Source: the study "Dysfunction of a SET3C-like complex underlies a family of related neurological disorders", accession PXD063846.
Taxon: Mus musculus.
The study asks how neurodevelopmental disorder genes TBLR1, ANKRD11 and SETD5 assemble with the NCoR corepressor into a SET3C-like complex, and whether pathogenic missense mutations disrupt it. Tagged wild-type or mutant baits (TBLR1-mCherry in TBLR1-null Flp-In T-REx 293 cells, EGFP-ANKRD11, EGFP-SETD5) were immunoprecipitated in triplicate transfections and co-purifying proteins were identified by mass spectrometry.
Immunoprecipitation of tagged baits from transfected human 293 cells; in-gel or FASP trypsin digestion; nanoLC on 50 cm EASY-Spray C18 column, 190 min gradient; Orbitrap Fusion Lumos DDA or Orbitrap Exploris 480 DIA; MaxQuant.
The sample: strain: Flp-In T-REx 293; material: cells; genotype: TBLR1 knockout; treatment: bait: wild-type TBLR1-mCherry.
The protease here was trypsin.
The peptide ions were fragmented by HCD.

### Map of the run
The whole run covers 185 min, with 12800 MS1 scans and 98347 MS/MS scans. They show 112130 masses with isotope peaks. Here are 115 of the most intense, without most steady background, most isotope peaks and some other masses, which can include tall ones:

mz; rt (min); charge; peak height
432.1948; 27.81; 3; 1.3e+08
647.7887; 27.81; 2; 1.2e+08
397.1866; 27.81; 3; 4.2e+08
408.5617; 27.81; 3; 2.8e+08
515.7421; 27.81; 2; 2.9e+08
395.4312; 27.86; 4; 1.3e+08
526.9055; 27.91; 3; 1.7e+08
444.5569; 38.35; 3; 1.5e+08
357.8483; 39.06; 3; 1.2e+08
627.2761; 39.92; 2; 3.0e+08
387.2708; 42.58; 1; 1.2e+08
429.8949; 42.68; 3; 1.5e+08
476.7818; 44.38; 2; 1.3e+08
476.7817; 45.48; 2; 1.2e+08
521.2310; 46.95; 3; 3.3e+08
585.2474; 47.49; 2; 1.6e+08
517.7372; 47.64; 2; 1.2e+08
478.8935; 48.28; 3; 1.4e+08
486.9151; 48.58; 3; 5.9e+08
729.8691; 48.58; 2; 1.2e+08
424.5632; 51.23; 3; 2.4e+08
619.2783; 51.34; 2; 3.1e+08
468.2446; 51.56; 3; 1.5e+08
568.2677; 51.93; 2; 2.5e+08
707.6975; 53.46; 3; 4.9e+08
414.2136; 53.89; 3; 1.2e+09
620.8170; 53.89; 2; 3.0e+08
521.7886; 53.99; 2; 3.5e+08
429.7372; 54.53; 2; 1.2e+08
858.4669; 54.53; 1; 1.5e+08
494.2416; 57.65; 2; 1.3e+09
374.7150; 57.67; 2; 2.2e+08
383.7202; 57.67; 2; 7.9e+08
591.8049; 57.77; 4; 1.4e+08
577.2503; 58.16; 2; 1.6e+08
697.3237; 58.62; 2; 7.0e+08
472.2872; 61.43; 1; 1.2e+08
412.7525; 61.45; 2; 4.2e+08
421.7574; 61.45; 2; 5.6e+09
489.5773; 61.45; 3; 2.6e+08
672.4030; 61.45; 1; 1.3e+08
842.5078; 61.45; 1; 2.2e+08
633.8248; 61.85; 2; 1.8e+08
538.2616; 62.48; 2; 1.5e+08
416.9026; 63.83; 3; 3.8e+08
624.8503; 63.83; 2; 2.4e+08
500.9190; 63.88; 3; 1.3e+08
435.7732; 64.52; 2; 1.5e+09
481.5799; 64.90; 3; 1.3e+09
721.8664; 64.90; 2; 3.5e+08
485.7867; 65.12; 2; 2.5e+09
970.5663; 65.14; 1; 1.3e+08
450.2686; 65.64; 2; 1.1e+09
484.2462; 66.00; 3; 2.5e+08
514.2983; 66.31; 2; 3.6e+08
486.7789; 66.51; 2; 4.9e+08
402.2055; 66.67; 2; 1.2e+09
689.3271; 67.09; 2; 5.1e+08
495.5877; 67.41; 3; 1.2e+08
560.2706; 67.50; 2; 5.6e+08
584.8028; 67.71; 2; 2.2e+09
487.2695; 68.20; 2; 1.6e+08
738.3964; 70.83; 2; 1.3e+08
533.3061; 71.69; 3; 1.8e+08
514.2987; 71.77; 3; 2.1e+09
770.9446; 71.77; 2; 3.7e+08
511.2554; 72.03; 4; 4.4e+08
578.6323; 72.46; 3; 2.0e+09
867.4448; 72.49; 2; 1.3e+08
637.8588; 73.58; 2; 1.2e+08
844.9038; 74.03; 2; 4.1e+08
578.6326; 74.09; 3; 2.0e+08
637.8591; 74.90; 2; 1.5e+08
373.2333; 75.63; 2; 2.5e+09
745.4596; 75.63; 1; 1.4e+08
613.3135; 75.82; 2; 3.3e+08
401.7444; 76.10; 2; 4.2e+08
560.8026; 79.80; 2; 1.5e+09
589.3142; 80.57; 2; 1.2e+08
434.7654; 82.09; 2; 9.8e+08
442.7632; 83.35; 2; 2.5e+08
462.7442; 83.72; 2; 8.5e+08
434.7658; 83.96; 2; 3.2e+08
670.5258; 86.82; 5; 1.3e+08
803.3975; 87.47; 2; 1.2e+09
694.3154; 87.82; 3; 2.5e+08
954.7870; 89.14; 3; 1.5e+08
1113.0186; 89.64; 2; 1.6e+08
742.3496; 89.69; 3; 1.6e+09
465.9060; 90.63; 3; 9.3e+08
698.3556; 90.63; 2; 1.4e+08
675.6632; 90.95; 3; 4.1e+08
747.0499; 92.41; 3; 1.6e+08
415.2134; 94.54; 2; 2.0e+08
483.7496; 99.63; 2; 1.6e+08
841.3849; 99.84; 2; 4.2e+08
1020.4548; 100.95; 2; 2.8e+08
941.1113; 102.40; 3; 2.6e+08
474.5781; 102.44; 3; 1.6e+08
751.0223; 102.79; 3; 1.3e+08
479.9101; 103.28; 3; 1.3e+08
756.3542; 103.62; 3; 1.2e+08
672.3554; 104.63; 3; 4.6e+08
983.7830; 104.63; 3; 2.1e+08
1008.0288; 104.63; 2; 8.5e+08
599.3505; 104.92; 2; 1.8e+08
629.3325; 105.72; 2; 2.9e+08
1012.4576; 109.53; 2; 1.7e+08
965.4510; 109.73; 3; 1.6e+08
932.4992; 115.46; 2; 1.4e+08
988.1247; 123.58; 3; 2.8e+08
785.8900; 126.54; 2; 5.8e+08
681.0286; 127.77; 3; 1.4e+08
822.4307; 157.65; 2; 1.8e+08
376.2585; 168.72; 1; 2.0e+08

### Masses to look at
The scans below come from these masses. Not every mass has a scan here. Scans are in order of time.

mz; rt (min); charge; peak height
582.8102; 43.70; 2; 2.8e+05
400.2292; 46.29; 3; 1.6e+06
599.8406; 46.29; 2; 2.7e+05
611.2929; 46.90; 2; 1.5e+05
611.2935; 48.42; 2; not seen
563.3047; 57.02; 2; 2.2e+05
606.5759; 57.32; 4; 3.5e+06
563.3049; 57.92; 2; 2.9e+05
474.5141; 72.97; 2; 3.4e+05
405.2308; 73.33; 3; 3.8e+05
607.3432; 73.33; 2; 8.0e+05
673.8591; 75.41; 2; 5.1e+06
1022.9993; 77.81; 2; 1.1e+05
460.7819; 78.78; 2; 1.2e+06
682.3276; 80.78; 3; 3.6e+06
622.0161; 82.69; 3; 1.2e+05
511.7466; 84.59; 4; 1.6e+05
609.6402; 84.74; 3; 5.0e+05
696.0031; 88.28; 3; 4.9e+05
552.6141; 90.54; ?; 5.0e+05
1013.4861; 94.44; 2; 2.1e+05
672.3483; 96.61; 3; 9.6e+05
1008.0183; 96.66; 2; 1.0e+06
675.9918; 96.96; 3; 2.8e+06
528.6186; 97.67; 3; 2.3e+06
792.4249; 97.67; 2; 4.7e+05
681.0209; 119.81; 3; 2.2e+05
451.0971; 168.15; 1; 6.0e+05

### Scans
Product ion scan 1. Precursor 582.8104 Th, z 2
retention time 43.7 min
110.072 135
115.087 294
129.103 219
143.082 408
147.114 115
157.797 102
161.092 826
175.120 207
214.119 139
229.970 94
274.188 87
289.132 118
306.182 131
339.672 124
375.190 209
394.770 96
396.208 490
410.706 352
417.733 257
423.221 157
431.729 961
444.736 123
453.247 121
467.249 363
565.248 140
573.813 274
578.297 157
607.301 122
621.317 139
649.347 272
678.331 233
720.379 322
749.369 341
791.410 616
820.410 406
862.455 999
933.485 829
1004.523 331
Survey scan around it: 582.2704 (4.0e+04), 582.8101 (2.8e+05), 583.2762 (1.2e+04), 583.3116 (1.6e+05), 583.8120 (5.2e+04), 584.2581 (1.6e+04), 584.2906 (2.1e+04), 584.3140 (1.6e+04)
Top candidate: LAQQHAAAAAAAA
Match confidence: very strong, 99%
Peaks accounted for:
161.092,y2
578.297,b5
649.347,b6
720.379,b7
791.410,b8
396.208,b8^2+
862.455,b9
431.729,b9^2+
933.485,b10
467.249,b10^2+
1004.523,b11
143.082,y2-H2O
214.119,y3-H2O
423.221,b9-NH3^2+
573.813,p-H2O^2+
110.072,imm(H)

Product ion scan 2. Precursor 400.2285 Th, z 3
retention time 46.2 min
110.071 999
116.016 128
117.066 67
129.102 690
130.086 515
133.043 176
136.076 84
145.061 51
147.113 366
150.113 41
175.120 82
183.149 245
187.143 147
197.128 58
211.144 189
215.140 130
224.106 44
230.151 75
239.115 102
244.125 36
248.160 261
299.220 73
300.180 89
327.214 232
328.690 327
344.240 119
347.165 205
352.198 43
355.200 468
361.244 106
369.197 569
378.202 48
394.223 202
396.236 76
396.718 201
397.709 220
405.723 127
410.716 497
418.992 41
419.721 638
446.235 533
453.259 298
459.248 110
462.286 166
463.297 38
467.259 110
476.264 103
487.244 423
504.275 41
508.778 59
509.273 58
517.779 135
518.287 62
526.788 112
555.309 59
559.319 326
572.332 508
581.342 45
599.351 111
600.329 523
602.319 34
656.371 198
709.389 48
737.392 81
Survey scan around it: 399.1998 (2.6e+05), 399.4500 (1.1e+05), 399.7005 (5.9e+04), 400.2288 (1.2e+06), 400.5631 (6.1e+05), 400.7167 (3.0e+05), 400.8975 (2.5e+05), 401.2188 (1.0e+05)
Top candidate: RGIC(+57.02)IHTLTK
Match confidence: very strong, 99%
Peaks accounted for:
147.113,y1
248.160,y2
361.244,y3
599.351,y5
300.180,y5^2+
327.214,b3
487.244,b4
244.125,b4^2+
600.329,b5
737.392,b6
369.197,b6^2+
419.721,b7^2+
476.264,b8^2+
526.788,b9^2+
129.102,y1-H2O
130.086,y1-NH3
230.151,y2-H2O
581.342,y5-H2O
410.716,b7-H2O^2+
467.259,b8-H2O^2+
517.779,b9-H2O^2+
299.220,a3
459.248,a4
572.332,a5
709.389,a6
394.223,p-H2O^3+
187.143,internal TL-CO
197.128,internal TL-H2O
215.140,internal TL
239.115,internal HT
352.198,internal IHT
110.071,imm(H)
133.043,imm(C(cam))

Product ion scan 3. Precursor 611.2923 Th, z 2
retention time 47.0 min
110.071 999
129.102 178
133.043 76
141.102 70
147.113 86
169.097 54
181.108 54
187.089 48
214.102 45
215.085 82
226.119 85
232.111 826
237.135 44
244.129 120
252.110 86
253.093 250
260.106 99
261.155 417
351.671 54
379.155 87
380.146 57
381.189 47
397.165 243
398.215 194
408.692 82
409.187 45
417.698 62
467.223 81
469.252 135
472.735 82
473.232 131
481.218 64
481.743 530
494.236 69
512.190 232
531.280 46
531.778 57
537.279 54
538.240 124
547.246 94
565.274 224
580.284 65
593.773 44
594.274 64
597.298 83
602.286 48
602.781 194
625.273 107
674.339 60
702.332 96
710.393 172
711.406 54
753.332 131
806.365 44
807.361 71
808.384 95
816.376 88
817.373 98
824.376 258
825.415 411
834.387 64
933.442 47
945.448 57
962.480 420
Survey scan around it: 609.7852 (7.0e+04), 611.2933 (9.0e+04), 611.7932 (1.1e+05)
Top candidate: C(+57.02)VHDLQAHNK
Match confidence: very strong, 99%
Peaks accounted for:
147.113,y1
261.155,y2
398.215,y3
469.252,y4
710.393,y6
825.415,y7
962.480,y8
481.743,y8^2+
531.280,y9^2+
260.106,b2
397.165,b3
512.190,b4
625.273,b5
753.332,b6
824.376,b7
481.218,b8^2+
538.240,b9^2+
129.102,y1-H2O
244.129,y2-NH3
381.189,y3-NH3
580.284,y5-NH3
808.384,y7-NH3
945.448,y8-NH3
472.735,y8-H2O^2+
473.232,y8-NH3^2+
379.155,b3-H2O
806.365,b7-H2O
133.043,a1
232.111,a2
602.286,p-H2O^2+
602.781,p-NH3^2+
237.135,internal VH
252.110,internal HN
253.093,internal HD
494.236,internal HDLQ
110.071,imm(H)
531.778,y9^2+ iso1

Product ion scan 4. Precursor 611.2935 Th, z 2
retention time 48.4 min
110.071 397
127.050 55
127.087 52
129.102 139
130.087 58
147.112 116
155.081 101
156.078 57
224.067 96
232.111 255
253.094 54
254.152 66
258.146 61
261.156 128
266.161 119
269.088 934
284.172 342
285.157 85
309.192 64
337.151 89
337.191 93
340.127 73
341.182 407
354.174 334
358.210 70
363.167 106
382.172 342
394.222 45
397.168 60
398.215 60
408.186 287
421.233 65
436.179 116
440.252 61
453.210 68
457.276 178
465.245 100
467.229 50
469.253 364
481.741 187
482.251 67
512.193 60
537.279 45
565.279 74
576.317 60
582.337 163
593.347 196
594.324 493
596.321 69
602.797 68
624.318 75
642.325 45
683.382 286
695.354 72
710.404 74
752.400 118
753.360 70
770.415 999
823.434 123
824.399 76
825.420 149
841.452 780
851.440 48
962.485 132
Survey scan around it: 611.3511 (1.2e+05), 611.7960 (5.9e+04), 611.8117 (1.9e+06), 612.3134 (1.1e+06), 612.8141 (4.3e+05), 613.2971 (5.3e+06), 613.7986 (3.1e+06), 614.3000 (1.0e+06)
Same precursor as scan 3. Shared peaks include that scan's y1, y2, y3, y4, y6, y7, y8 and y8^2+.
Top candidate: C(+57.02)VHDLQAHNK
Match confidence: very strong, 98%
Peaks accounted for:
147.112,y1
261.156,y2
398.215,y3
469.253,y4
710.404,y6
825.420,y7
962.485,y8
481.741,y8^2+
397.168,b3
512.193,b4
129.102,y1-H2O
130.087,y1-NH3
232.111,a2
110.071,imm(H)

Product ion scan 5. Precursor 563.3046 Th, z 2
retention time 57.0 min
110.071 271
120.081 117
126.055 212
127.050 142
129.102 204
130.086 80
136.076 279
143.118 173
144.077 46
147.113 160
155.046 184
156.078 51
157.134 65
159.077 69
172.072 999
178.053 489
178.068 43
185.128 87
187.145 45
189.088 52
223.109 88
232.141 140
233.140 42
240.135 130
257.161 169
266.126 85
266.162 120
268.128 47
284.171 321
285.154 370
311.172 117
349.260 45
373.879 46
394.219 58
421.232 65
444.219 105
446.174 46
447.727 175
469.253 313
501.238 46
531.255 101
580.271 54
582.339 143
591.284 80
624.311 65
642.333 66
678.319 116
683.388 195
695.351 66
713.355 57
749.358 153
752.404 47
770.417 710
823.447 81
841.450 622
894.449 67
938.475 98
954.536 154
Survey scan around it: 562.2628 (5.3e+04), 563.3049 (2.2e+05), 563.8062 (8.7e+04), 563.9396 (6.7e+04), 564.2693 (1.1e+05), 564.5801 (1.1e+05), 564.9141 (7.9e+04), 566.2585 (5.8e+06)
Top candidate: GNLASTLGQHK
Match confidence: very strong, 99%
Peaks accounted for:
147.113,y1
284.171,y2
469.253,y4
582.339,y5
683.388,y6
770.417,y7
841.450,y8
421.232,y8^2+
954.536,y9
172.072,b2
285.154,b3
129.102,y1-H2O
130.086,y1-NH3
266.162,y2-H2O
394.219,y3-H2O
752.404,y7-H2O
823.447,y8-H2O
155.046,b2-NH3
268.128,b3-NH3
144.077,a2
257.161,a3
157.134,internal LA-CO
159.077,internal AS
185.128,internal LA
189.088,internal ST
266.126,internal QH
110.071,imm(H)

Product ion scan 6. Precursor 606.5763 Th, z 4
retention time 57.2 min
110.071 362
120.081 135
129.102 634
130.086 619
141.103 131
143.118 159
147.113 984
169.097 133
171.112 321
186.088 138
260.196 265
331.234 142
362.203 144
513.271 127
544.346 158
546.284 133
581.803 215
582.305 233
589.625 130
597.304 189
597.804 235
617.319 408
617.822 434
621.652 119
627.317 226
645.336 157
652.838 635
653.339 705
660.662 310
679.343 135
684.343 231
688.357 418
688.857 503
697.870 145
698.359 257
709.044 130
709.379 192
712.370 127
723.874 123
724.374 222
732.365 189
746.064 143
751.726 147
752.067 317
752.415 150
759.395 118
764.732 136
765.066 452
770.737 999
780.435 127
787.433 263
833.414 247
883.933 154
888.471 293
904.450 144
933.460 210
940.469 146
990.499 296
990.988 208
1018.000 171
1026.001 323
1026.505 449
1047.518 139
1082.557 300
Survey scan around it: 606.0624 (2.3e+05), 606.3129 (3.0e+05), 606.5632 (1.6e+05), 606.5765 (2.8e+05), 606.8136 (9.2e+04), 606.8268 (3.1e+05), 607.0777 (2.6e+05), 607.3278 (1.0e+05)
Top candidate: (+57.02)-LGQDRPIKTFQGHTNEVNAIK
Match confidence: weak, 40%
Runners-up: LGQDRPIK(+57.02)TFQGHTNEVNAIK - very weak, 25%; LGQD(+57.02)RPIKTFQGHTNEVNAIK - very weak, 10%
The fragments leave the site open.
Peaks accounted for (first sequence):
147.113,y1
260.196,y2
331.234,y3
544.346,y5
787.433,y7
888.471,y8
513.271,y9^2+
1082.557,y10
679.343,y12^2+
751.726,y20^3+
171.112,b1
627.317,b5
724.374,b6
546.284,b14^3+
940.469,b16^2+
698.359,b18^3+
129.102,y1-H2O
130.086,y1-NH3
597.304,y11-NH3^2+
759.395,b13-H2O^2+
143.118,a1
110.071,imm(H)
120.081,imm(F)
597.804,y11-NH3^2+ iso1
752.067,y20^3+ iso1

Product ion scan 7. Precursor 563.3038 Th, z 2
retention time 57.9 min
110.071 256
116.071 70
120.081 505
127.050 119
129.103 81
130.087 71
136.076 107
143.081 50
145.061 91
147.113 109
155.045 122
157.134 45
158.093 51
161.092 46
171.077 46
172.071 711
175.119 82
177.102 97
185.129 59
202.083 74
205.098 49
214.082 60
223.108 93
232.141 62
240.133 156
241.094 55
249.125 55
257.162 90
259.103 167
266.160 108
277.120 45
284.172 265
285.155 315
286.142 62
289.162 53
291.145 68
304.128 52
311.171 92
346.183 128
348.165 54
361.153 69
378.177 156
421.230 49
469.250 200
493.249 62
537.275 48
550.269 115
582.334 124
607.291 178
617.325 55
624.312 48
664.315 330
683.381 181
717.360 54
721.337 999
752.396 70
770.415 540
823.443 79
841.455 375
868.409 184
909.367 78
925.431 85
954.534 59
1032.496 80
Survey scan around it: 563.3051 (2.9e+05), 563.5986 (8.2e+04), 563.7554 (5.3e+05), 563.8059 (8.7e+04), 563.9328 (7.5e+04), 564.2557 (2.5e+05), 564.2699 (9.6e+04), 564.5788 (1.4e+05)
The same precursor as scan 5. Recurring here: that scan's y2, y4, y5, y6, y7, y8, y8^2+ and y9.
Top candidate: GNLASTLGQHK
Match confidence: very strong, 99%
Peaks accounted for:
147.113,y1
284.172,y2
469.250,y4
582.334,y5
683.381,y6
770.415,y7
841.455,y8
421.230,y8^2+
954.534,y9
172.071,b2
285.155,b3
129.103,y1-H2O
130.087,y1-NH3
266.160,y2-H2O
752.396,y7-H2O
823.443,y8-H2O
155.045,b2-NH3
257.162,a3
157.134,internal LA-CO
185.129,internal LA
110.071,imm(H)

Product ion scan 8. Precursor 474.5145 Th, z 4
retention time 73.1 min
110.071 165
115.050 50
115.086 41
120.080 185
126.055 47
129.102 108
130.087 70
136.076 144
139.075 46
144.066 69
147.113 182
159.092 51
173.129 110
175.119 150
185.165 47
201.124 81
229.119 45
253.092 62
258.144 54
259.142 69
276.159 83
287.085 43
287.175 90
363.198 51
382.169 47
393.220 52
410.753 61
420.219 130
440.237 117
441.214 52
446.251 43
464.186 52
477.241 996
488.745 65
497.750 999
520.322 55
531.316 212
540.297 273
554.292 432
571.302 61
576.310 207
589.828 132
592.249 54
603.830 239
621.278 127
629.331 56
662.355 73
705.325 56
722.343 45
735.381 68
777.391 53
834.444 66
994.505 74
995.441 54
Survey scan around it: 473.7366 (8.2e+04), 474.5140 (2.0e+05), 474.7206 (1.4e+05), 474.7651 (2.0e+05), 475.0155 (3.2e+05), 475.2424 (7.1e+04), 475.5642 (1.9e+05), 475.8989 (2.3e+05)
Top candidate: (+57.02)-LDKSQIHDIVLVGGSTR
Match confidence: weak, 40%
Runners-up: LDK(+57.02)SQIHDIVLVGGSTR - very weak, 20%; LDKSQIH(+57.02)DIVLVGGSTR - very weak, 10%
The fragments leave the site open.
Peaks accounted for (first sequence):
175.119,y1
363.198,y3
420.219,y4
477.241,y5
576.310,y6
629.331,b5
440.237,b7^2+
497.750,b8^2+
554.292,b9^2+
603.830,b10^2+
259.142,y2-NH3
488.745,b8-H2O^2+
258.144,a2
115.050,internal GG
201.124,internal DI-CO
229.119,internal DI
253.092,internal HD
110.071,imm(H)

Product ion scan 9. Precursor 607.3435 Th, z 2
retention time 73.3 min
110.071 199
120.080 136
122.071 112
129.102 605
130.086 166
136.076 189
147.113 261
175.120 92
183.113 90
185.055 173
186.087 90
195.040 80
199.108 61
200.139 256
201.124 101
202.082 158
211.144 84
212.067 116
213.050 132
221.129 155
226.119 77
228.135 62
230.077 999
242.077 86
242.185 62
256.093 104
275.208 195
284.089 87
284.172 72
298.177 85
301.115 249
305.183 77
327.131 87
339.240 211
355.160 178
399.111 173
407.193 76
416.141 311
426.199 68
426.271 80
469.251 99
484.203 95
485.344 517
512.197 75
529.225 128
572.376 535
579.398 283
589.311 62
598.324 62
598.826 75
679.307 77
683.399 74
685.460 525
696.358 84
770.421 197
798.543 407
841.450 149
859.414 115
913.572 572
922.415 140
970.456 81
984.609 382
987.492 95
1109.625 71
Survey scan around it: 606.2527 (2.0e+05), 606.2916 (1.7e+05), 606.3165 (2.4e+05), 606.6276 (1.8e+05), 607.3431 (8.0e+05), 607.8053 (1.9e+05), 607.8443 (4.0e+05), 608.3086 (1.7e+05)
Top candidate: DNADLLSPLKK
Match confidence: very strong, 99%
Peaks accounted for:
147.113,y1
275.208,y2
485.344,y4
572.376,y5
685.460,y6
798.543,y7
913.572,y8
984.609,y9
230.077,b2
301.115,b3
416.141,b4
529.225,b5
129.102,y1-H2O
130.086,y1-NH3
212.067,b2-H2O
213.050,b2-NH3
284.089,b3-NH3
399.111,b4-NH3
512.197,b5-NH3
202.082,a2
598.826,p-NH3^2+
183.113,internal LS-H2O
186.087,internal NA
201.124,internal LS
211.144,internal PL
242.185,internal LK
298.177,internal LSP
339.240,internal PLK
426.271,internal SPLK

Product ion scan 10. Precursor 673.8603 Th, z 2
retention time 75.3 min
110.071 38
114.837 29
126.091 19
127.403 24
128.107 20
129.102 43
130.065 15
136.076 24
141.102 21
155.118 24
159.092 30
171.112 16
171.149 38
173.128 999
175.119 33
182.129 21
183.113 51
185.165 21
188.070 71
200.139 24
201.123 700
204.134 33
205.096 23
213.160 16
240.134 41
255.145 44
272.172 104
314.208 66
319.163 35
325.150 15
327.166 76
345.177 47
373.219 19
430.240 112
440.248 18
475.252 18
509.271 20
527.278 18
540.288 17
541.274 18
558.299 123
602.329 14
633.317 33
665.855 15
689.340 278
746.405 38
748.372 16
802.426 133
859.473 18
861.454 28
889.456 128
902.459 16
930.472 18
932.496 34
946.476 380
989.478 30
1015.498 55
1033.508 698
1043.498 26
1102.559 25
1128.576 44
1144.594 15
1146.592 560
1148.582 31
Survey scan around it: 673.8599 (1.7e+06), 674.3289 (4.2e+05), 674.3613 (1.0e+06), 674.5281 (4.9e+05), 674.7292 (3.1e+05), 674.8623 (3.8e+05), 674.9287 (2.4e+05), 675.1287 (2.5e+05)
Top candidate: TVLSGSIMQGTPR
Match confidence: very strong, 99%
Peaks accounted for:
175.119,y1
272.172,y2
373.219,y3
430.240,y4
558.299,y5
689.340,y6
345.177,y6^2+
802.426,y7
889.456,y8
946.476,y9
1033.508,y10
1146.592,y11
201.123,b2
314.208,b3
255.145,y2-NH3
540.288,y5-H2O
541.274,y5-NH3
1015.498,y10-H2O
1128.576,y11-H2O
183.113,b2-H2O
440.248,b5-H2O
527.278,b6-H2O
173.128,a2
185.165,internal VL-CO
213.160,internal VL

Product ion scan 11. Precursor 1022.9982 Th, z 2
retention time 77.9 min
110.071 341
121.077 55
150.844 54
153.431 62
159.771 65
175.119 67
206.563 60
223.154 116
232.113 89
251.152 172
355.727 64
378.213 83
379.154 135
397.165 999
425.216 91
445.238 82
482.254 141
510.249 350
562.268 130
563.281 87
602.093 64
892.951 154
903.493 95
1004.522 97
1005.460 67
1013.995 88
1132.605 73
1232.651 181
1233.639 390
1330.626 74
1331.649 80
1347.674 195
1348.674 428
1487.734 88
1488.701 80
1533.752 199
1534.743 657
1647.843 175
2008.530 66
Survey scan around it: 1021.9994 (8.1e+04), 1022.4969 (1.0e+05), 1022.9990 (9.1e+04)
Top candidate: C(+57.02)VHIWNTQSGSLVHSYR as its M+1 isotope
Match confidence: strong, 90%
Peaks accounted for:
175.119,y1
425.216,y3
562.268,y4
1348.674,y12
1534.743,y13
1647.843,y14
892.951,y15^2+
397.165,b3
510.249,b4
1330.626,y12-H2O
1331.649,y12-NH3
379.154,b3-H2O
232.113,a2
482.254,a4
1013.995,p-NH3^2+
223.154,internal HI-CO
251.152,internal HI
110.071,imm(H)

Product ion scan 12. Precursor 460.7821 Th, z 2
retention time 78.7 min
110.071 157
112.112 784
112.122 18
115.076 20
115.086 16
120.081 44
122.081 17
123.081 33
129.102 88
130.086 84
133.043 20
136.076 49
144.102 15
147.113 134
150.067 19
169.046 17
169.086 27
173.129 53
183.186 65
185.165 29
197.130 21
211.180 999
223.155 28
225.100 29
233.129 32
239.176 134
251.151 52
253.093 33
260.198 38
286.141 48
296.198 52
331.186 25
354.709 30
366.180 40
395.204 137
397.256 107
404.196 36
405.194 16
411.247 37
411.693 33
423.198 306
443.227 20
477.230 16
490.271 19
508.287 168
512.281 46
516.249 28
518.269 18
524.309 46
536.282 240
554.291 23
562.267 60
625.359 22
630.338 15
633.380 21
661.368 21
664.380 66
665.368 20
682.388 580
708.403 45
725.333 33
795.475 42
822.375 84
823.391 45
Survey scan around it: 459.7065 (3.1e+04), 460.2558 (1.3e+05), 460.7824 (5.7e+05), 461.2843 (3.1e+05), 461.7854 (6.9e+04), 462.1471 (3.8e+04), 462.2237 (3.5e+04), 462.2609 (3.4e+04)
Top candidate: (+26.02)-VIGIDHIK
Match confidence: moderate, 80%
Peaks accounted for:
147.113,y1
260.198,y2
397.256,y3
512.281,y4
625.359,y5
682.388,y6
795.475,y7
239.176,b2
296.198,b3
524.309,b5
661.368,b6
331.186,b6^2+
129.102,y1-H2O
130.086,y1-NH3
664.380,y6-H2O
665.368,y6-NH3
211.180,a2
223.155,internal HI-CO
225.100,internal DH-CO
251.151,internal HI
253.093,internal DH
286.141,internal GID
366.180,internal IDH
423.198,internal GIDH
110.071,imm(H)

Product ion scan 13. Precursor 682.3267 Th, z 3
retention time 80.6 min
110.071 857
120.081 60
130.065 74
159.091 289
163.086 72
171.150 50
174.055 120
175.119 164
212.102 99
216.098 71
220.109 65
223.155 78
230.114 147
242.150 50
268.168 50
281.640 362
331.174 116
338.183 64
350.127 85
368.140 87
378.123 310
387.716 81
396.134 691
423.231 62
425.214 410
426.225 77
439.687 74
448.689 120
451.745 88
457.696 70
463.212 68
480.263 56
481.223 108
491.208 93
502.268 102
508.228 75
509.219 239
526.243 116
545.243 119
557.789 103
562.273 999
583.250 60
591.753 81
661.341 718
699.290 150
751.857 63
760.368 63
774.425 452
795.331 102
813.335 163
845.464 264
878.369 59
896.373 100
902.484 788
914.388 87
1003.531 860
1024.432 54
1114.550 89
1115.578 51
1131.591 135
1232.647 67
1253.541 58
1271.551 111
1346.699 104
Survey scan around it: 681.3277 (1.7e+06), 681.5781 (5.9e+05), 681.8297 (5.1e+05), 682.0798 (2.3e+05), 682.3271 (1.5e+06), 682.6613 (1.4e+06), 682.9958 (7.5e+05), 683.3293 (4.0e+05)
Top candidate: C(+57.02)VHIWN(+0.98)TQSGSLVHSYR
Match confidence: weak, 40%
Runners-up: C(+57.02)VHIWNTQ(+0.98)SGSLVHSYR - very weak, 30%
The fragments leave the site open.
Peaks accounted for (first sequence):
175.119,y1
338.183,y2
425.214,y3
562.273,y4
281.640,y4^2+
661.341,y5
331.174,y5^2+
774.425,y6
387.716,y6^2+
1271.551,b11
545.243,y4-NH3
1253.541,b11-H2O
212.102,internal TQ-H2O
216.098,internal QS
230.114,internal TQ
110.071,imm(H)
159.091,imm(W)

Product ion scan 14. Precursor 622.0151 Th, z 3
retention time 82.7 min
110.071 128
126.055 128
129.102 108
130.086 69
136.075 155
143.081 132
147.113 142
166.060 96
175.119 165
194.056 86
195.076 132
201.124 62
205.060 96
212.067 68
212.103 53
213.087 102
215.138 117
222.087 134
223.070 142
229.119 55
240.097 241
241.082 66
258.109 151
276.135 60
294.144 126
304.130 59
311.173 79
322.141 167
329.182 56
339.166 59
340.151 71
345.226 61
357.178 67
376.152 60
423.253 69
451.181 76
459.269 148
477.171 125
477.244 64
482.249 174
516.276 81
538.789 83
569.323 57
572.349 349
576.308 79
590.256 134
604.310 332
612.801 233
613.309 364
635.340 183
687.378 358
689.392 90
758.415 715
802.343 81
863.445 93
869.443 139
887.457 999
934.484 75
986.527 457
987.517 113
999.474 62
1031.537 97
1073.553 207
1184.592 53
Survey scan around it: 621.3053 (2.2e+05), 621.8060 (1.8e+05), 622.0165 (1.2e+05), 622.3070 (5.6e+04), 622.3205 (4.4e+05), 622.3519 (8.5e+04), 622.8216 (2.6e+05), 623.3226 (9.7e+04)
Top candidate: unidentified

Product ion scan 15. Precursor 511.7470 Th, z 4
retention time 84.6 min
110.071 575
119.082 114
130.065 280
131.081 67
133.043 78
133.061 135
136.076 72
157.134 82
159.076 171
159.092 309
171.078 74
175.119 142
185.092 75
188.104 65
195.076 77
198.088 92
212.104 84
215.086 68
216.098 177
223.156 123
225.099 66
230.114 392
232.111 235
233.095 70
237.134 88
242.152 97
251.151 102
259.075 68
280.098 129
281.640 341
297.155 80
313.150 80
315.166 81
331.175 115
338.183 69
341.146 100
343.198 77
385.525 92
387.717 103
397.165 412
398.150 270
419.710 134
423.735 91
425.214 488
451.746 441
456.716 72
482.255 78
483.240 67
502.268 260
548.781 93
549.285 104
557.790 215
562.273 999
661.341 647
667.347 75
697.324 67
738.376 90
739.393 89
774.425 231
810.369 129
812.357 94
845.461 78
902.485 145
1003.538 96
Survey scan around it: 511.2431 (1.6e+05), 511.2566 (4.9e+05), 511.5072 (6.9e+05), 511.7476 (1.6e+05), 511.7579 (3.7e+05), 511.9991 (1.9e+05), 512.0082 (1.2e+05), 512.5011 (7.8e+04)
Top candidate: C(+57.02)VHIWNTQSGSLVHSYR
Match confidence: strong, 90%
Peaks accounted for:
175.119,y1
338.183,y2
425.214,y3
562.273,y4
281.640,y4^2+
661.341,y5
331.175,y5^2+
774.425,y6
387.717,y6^2+
397.165,b3
810.369,b6
133.043,a1
232.111,a2
188.104,internal NT-CO
198.088,internal NT-H2O
212.104,internal TQ-H2O
216.098,internal NT
223.156,internal HI-CO
225.099,internal HS
230.114,internal TQ
237.134,internal VH
251.151,internal HI
110.071,imm(H)
136.076,imm(Y)
159.092,imm(W)

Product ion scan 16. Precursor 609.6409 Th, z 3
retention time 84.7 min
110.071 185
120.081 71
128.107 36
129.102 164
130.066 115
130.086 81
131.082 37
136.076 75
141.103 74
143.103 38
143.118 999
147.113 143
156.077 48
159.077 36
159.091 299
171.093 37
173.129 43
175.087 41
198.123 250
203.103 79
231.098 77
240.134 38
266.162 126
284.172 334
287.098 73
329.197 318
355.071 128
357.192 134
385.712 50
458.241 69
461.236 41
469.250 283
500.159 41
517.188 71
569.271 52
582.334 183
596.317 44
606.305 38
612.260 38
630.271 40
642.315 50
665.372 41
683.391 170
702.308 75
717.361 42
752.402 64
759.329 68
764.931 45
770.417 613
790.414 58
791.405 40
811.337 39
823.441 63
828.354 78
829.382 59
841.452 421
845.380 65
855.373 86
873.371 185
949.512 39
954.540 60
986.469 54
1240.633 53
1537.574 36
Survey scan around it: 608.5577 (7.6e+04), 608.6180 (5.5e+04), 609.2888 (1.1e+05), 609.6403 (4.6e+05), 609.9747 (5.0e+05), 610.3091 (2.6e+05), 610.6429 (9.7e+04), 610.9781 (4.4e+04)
Against scan 5, the neutral mass is about 701.31 Da heavier. The peaks in common include scan 5's y1, y2, y4, y5, y6, y7, y8 and y9. Shifted by that mass: scan 5's b2 to 873.371 (b7 here), b3 to 986.469 (b8 here).
Top candidate: (+57.02)-IWTEDGNLASTLGQHK
Match confidence: moderate, 75%
Peaks accounted for:
147.113,y1
284.172,y2
469.250,y4
582.334,y5
683.391,y6
770.417,y7
385.712,y7^2+
841.452,y8
954.540,y9
1240.633,y12
357.192,b2
458.241,b3
702.308,b5
759.329,b6
873.371,b7
986.469,b8
129.102,y1-H2O
130.086,y1-NH3
266.162,y2-H2O
665.372,y6-H2O
752.402,y7-H2O
823.441,y8-H2O
569.271,b4-H2O
855.373,b7-H2O
143.118,a1
329.197,a2
845.380,a7
131.082,internal AS-CO
159.077,internal AS
203.103,internal TE-CO
231.098,internal TE
287.098,internal DGN
110.071,imm(H)
159.091,imm(W)

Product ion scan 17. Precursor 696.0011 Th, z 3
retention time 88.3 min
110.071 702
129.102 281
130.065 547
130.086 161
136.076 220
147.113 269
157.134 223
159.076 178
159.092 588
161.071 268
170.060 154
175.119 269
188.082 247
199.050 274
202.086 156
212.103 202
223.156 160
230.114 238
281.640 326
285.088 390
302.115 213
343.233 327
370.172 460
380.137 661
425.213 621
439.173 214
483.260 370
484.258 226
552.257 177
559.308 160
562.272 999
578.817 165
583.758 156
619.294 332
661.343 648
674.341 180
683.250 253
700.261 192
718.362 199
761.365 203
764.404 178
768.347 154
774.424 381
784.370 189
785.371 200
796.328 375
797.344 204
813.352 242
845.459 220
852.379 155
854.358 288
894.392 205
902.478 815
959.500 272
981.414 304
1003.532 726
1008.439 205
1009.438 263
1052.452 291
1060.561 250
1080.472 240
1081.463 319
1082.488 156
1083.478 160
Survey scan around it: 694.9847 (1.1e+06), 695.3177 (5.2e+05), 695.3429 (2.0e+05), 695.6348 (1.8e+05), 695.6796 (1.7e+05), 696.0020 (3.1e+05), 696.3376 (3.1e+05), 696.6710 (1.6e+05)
Against scan 15, the neutral mass is about 42.02 Da heavier. The peaks in common include that scan's y1, y3, y4, y4^2+, y5 and y6. Shifted by that mass: scan 15's b6 to 852.379.
Top candidate: (+42.01)-C(+57.02)VHIWNTQSGSLVHSYR
Match confidence: strong, 85%
Peaks accounted for:
175.119,y1
425.213,y3
562.272,y4
281.640,y4^2+
661.343,y5
774.424,y6
302.115,b2
439.173,b3
552.257,b4
852.379,b6
110.071,imm(H)
136.076,imm(Y)
159.092,imm(W)

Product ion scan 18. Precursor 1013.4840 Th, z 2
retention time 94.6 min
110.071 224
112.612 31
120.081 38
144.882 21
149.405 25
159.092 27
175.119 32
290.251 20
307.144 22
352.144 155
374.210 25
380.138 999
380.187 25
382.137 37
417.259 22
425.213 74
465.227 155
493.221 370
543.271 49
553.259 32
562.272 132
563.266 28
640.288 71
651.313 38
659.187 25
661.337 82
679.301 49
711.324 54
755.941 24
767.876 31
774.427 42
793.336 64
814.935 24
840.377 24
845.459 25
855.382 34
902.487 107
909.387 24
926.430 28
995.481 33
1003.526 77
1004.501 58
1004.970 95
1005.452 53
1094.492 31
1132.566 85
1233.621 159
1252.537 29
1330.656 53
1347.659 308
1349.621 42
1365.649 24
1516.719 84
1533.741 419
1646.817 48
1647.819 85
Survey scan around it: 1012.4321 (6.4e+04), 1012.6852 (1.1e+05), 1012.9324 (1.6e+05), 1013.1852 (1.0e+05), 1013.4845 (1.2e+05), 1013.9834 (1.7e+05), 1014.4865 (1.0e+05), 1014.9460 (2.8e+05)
Top candidate: no reliable match

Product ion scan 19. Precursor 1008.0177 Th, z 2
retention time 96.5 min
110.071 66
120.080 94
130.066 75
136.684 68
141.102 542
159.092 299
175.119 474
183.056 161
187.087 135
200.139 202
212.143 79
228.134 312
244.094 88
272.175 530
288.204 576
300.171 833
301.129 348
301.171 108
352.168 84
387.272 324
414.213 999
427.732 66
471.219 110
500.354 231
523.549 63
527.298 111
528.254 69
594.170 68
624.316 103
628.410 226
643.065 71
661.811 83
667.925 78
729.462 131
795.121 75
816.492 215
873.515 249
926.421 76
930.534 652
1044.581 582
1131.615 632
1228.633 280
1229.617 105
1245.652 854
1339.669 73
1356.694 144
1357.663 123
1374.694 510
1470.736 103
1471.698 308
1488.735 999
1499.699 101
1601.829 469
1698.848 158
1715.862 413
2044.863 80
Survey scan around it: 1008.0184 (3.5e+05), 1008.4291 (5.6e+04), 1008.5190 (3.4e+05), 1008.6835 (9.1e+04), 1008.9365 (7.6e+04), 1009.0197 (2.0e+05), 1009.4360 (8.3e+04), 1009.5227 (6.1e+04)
Top candidate: IWNLNENSNGGSTQLVLR
Match confidence: very strong, 99%
Peaks accounted for:
175.119,y1
288.204,y2
387.272,y3
500.354,y4
628.410,y5
729.462,y6
816.492,y7
873.515,y8
930.534,y9
1044.581,y10
1131.615,y11
1245.652,y12
1374.694,y13
1488.735,y14
1601.829,y15
1715.862,y16
300.171,b2
414.213,b3
527.298,b4
1228.633,y12-NH3
1356.694,y13-H2O
1357.663,y13-NH3
1470.736,y14-H2O
1471.698,y14-NH3
1698.848,y16-NH3
624.316,b5-NH3
272.175,a2
200.139,internal NL-CO
228.134,internal NL
244.094,internal NE
301.129,internal WN
471.219,internal NLNE
528.254,internal WNLN
159.092,imm(W)

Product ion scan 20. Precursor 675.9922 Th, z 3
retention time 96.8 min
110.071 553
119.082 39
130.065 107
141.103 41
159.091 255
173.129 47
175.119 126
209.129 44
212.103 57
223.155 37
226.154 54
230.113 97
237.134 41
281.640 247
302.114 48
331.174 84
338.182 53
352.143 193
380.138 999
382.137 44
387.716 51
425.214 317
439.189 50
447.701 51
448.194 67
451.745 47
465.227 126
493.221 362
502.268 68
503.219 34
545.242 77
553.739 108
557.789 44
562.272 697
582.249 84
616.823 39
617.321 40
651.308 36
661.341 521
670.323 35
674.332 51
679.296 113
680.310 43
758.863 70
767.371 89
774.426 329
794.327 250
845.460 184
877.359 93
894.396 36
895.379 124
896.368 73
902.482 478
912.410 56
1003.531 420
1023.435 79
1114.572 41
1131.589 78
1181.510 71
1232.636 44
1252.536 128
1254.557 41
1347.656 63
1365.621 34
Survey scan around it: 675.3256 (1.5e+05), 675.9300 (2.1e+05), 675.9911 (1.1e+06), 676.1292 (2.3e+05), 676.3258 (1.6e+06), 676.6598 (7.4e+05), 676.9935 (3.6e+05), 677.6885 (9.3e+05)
Top candidate: C(+57.02)VHIWNTQS(-18.01)GSLVHSYR
Match confidence: very weak, 15%
Runners-up: C(+57.02)VHIWNTQSGS(-18.01)LVHSYR - very weak, 15%; C(+57.02)VHIWNT(-18.01)QSGSLVHSYR - very weak, 5%
The fragments leave the site open.
Peaks accounted for (first sequence):
175.119,y1
338.182,y2
425.214,y3
562.272,y4
281.640,y4^2+
661.341,y5
331.174,y5^2+
774.426,y6
387.716,y6^2+
758.863,y13^2+
545.242,y4-NH3
894.396,b7-NH3
447.701,b7-NH3^2+
670.323,p-NH3^3+
212.103,internal TQ-H2O
230.113,internal TQ
237.134,internal VH
110.071,imm(H)
159.091,imm(W)

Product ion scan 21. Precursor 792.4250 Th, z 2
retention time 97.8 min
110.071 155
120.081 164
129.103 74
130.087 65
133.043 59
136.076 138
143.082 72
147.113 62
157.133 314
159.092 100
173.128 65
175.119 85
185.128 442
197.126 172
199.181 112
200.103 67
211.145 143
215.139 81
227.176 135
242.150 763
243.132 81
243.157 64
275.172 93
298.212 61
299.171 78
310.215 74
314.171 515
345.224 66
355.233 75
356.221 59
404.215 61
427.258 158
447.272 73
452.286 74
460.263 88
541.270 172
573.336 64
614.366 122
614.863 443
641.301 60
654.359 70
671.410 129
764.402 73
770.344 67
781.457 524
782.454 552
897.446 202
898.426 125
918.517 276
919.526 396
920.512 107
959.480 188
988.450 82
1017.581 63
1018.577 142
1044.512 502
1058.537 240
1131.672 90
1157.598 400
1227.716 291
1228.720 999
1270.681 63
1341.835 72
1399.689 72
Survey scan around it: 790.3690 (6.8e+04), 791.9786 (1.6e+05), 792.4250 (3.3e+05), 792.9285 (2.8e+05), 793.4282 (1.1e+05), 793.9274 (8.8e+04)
Top candidate: ALELLFDQLHEGAK
Match confidence: very strong, 99%
Peaks accounted for:
147.113,y1
275.172,y3
404.215,y4
541.270,y5
654.359,y6
897.446,y8
1044.512,y9
1157.598,y10
1270.681,y11
185.128,b2
314.171,b3
427.258,b4
129.103,y1-H2O
130.087,y1-NH3
764.402,y7-H2O
157.133,a2
356.221,internal LEL
110.071,imm(H)
120.081,imm(F)

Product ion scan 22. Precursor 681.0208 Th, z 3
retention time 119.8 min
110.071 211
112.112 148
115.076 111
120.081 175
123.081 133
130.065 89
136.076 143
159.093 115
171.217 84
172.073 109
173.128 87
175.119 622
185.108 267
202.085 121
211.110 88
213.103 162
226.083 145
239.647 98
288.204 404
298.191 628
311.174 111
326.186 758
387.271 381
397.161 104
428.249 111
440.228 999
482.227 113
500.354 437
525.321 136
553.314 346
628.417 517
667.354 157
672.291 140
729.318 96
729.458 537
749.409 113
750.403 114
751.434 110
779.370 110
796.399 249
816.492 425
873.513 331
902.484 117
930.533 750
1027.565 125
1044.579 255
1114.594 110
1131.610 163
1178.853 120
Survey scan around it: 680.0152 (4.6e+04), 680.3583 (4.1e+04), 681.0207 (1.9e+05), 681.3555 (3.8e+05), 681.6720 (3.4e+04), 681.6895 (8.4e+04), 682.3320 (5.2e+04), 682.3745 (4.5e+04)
Compared with scan 19, this peptide measures about 26.02 Da heavier. The peaks in common include that scan's y4, y5, y6, y7, y8, y9, y10 and y11. Moved by the same mass: that scan's b2 to 326.186, b3 to 440.228, b4 to 553.314.
Top candidate: (+26.02)-IWNLNENSNGGSTQLVLR
Match confidence: strong, 85%
Peaks accounted for:
175.119,y1
288.204,y2
387.271,y3
500.354,y4
628.417,y5
729.458,y6
816.492,y7
873.513,y8
930.533,y9
1044.579,y10
1131.610,y11
326.186,b2
440.228,b3
553.314,b4
667.354,b5
796.399,b6
1114.594,y11-NH3
779.370,b6-NH3
112.112,a1
298.191,a2
525.321,a4
172.073,internal NG
159.093,imm(W)

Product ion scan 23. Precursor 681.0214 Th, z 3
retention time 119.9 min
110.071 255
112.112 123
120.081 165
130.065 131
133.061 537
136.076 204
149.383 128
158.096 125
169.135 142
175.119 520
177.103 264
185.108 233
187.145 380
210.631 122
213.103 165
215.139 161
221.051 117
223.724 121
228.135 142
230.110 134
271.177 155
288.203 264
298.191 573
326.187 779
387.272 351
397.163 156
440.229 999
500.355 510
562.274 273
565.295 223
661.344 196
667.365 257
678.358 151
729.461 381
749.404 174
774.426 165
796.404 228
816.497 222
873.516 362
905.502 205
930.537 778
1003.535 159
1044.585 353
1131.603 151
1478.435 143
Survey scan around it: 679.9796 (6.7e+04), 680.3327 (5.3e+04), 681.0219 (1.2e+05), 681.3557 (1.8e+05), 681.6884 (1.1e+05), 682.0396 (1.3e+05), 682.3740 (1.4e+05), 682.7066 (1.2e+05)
Same precursor as scan 22 and at about the same time. Shared peaks include that scan's y3, y4, y6, y7, y8, y9, y10 and y11.
Top candidate: (+26.02)-IWNLNENSNGGSTQLVLR
Match confidence: moderate, 80%
Peaks accounted for:
175.119,y1
288.203,y2
387.272,y3
500.355,y4
729.461,y6
816.497,y7
873.516,y8
930.537,y9
1044.585,y10
1131.603,y11
326.187,b2
440.229,b3
667.365,b5
796.404,b6
271.177,y2-NH3
112.112,a1
298.191,a2
228.135,internal NL

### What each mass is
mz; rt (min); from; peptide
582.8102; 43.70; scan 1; LAQQHAAAAAAAA
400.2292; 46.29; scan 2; RGIC(+57.02)IHTLTK
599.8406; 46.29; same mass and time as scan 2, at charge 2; RGIC(+57.02)IHTLTK
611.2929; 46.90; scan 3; C(+57.02)VHDLQAHNK
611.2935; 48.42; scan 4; C(+57.02)VHDLQAHNK
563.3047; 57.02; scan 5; GNLASTLGQHK
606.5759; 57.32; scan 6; (+57.02)-LGQDRPIKTFQGHTNEVNAIK (only a guess)
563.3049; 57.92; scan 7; GNLASTLGQHK
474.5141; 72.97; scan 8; (+57.02)-LDKSQIHDIVLVGGSTR (only a guess)
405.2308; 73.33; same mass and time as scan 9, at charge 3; DNADLLSPLKK
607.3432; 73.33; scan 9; DNADLLSPLKK
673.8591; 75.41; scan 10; TVLSGSIMQGTPR
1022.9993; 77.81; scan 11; C(+57.02)VHIWNTQSGSLVHSYR as its M+1 isotope
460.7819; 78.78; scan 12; (+26.02)-VIGIDHIK (uncertain)
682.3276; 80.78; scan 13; C(+57.02)VHIWN(+0.98)TQSGSLVHSYR (only a guess)
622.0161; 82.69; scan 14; not assigned
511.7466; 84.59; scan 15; C(+57.02)VHIWNTQSGSLVHSYR
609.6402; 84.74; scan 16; (+57.02)-IWTEDGNLASTLGQHK (uncertain)
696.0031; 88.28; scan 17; (+42.01)-C(+57.02)VHIWNTQSGSLVHSYR
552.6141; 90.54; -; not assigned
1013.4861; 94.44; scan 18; not assigned
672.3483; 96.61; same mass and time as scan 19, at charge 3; IWNLNENSNGGSTQLVLR
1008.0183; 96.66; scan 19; IWNLNENSNGGSTQLVLR
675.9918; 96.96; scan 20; C(+57.02)VHIWNTQS(-18.01)GSLVHSYR (only a guess)
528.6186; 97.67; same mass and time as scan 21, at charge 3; ALELLFDQLHEGAK
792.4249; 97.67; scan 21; ALELLFDQLHEGAK
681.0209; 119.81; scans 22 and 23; (+26.02)-IWNLNENSNGGSTQLVLR
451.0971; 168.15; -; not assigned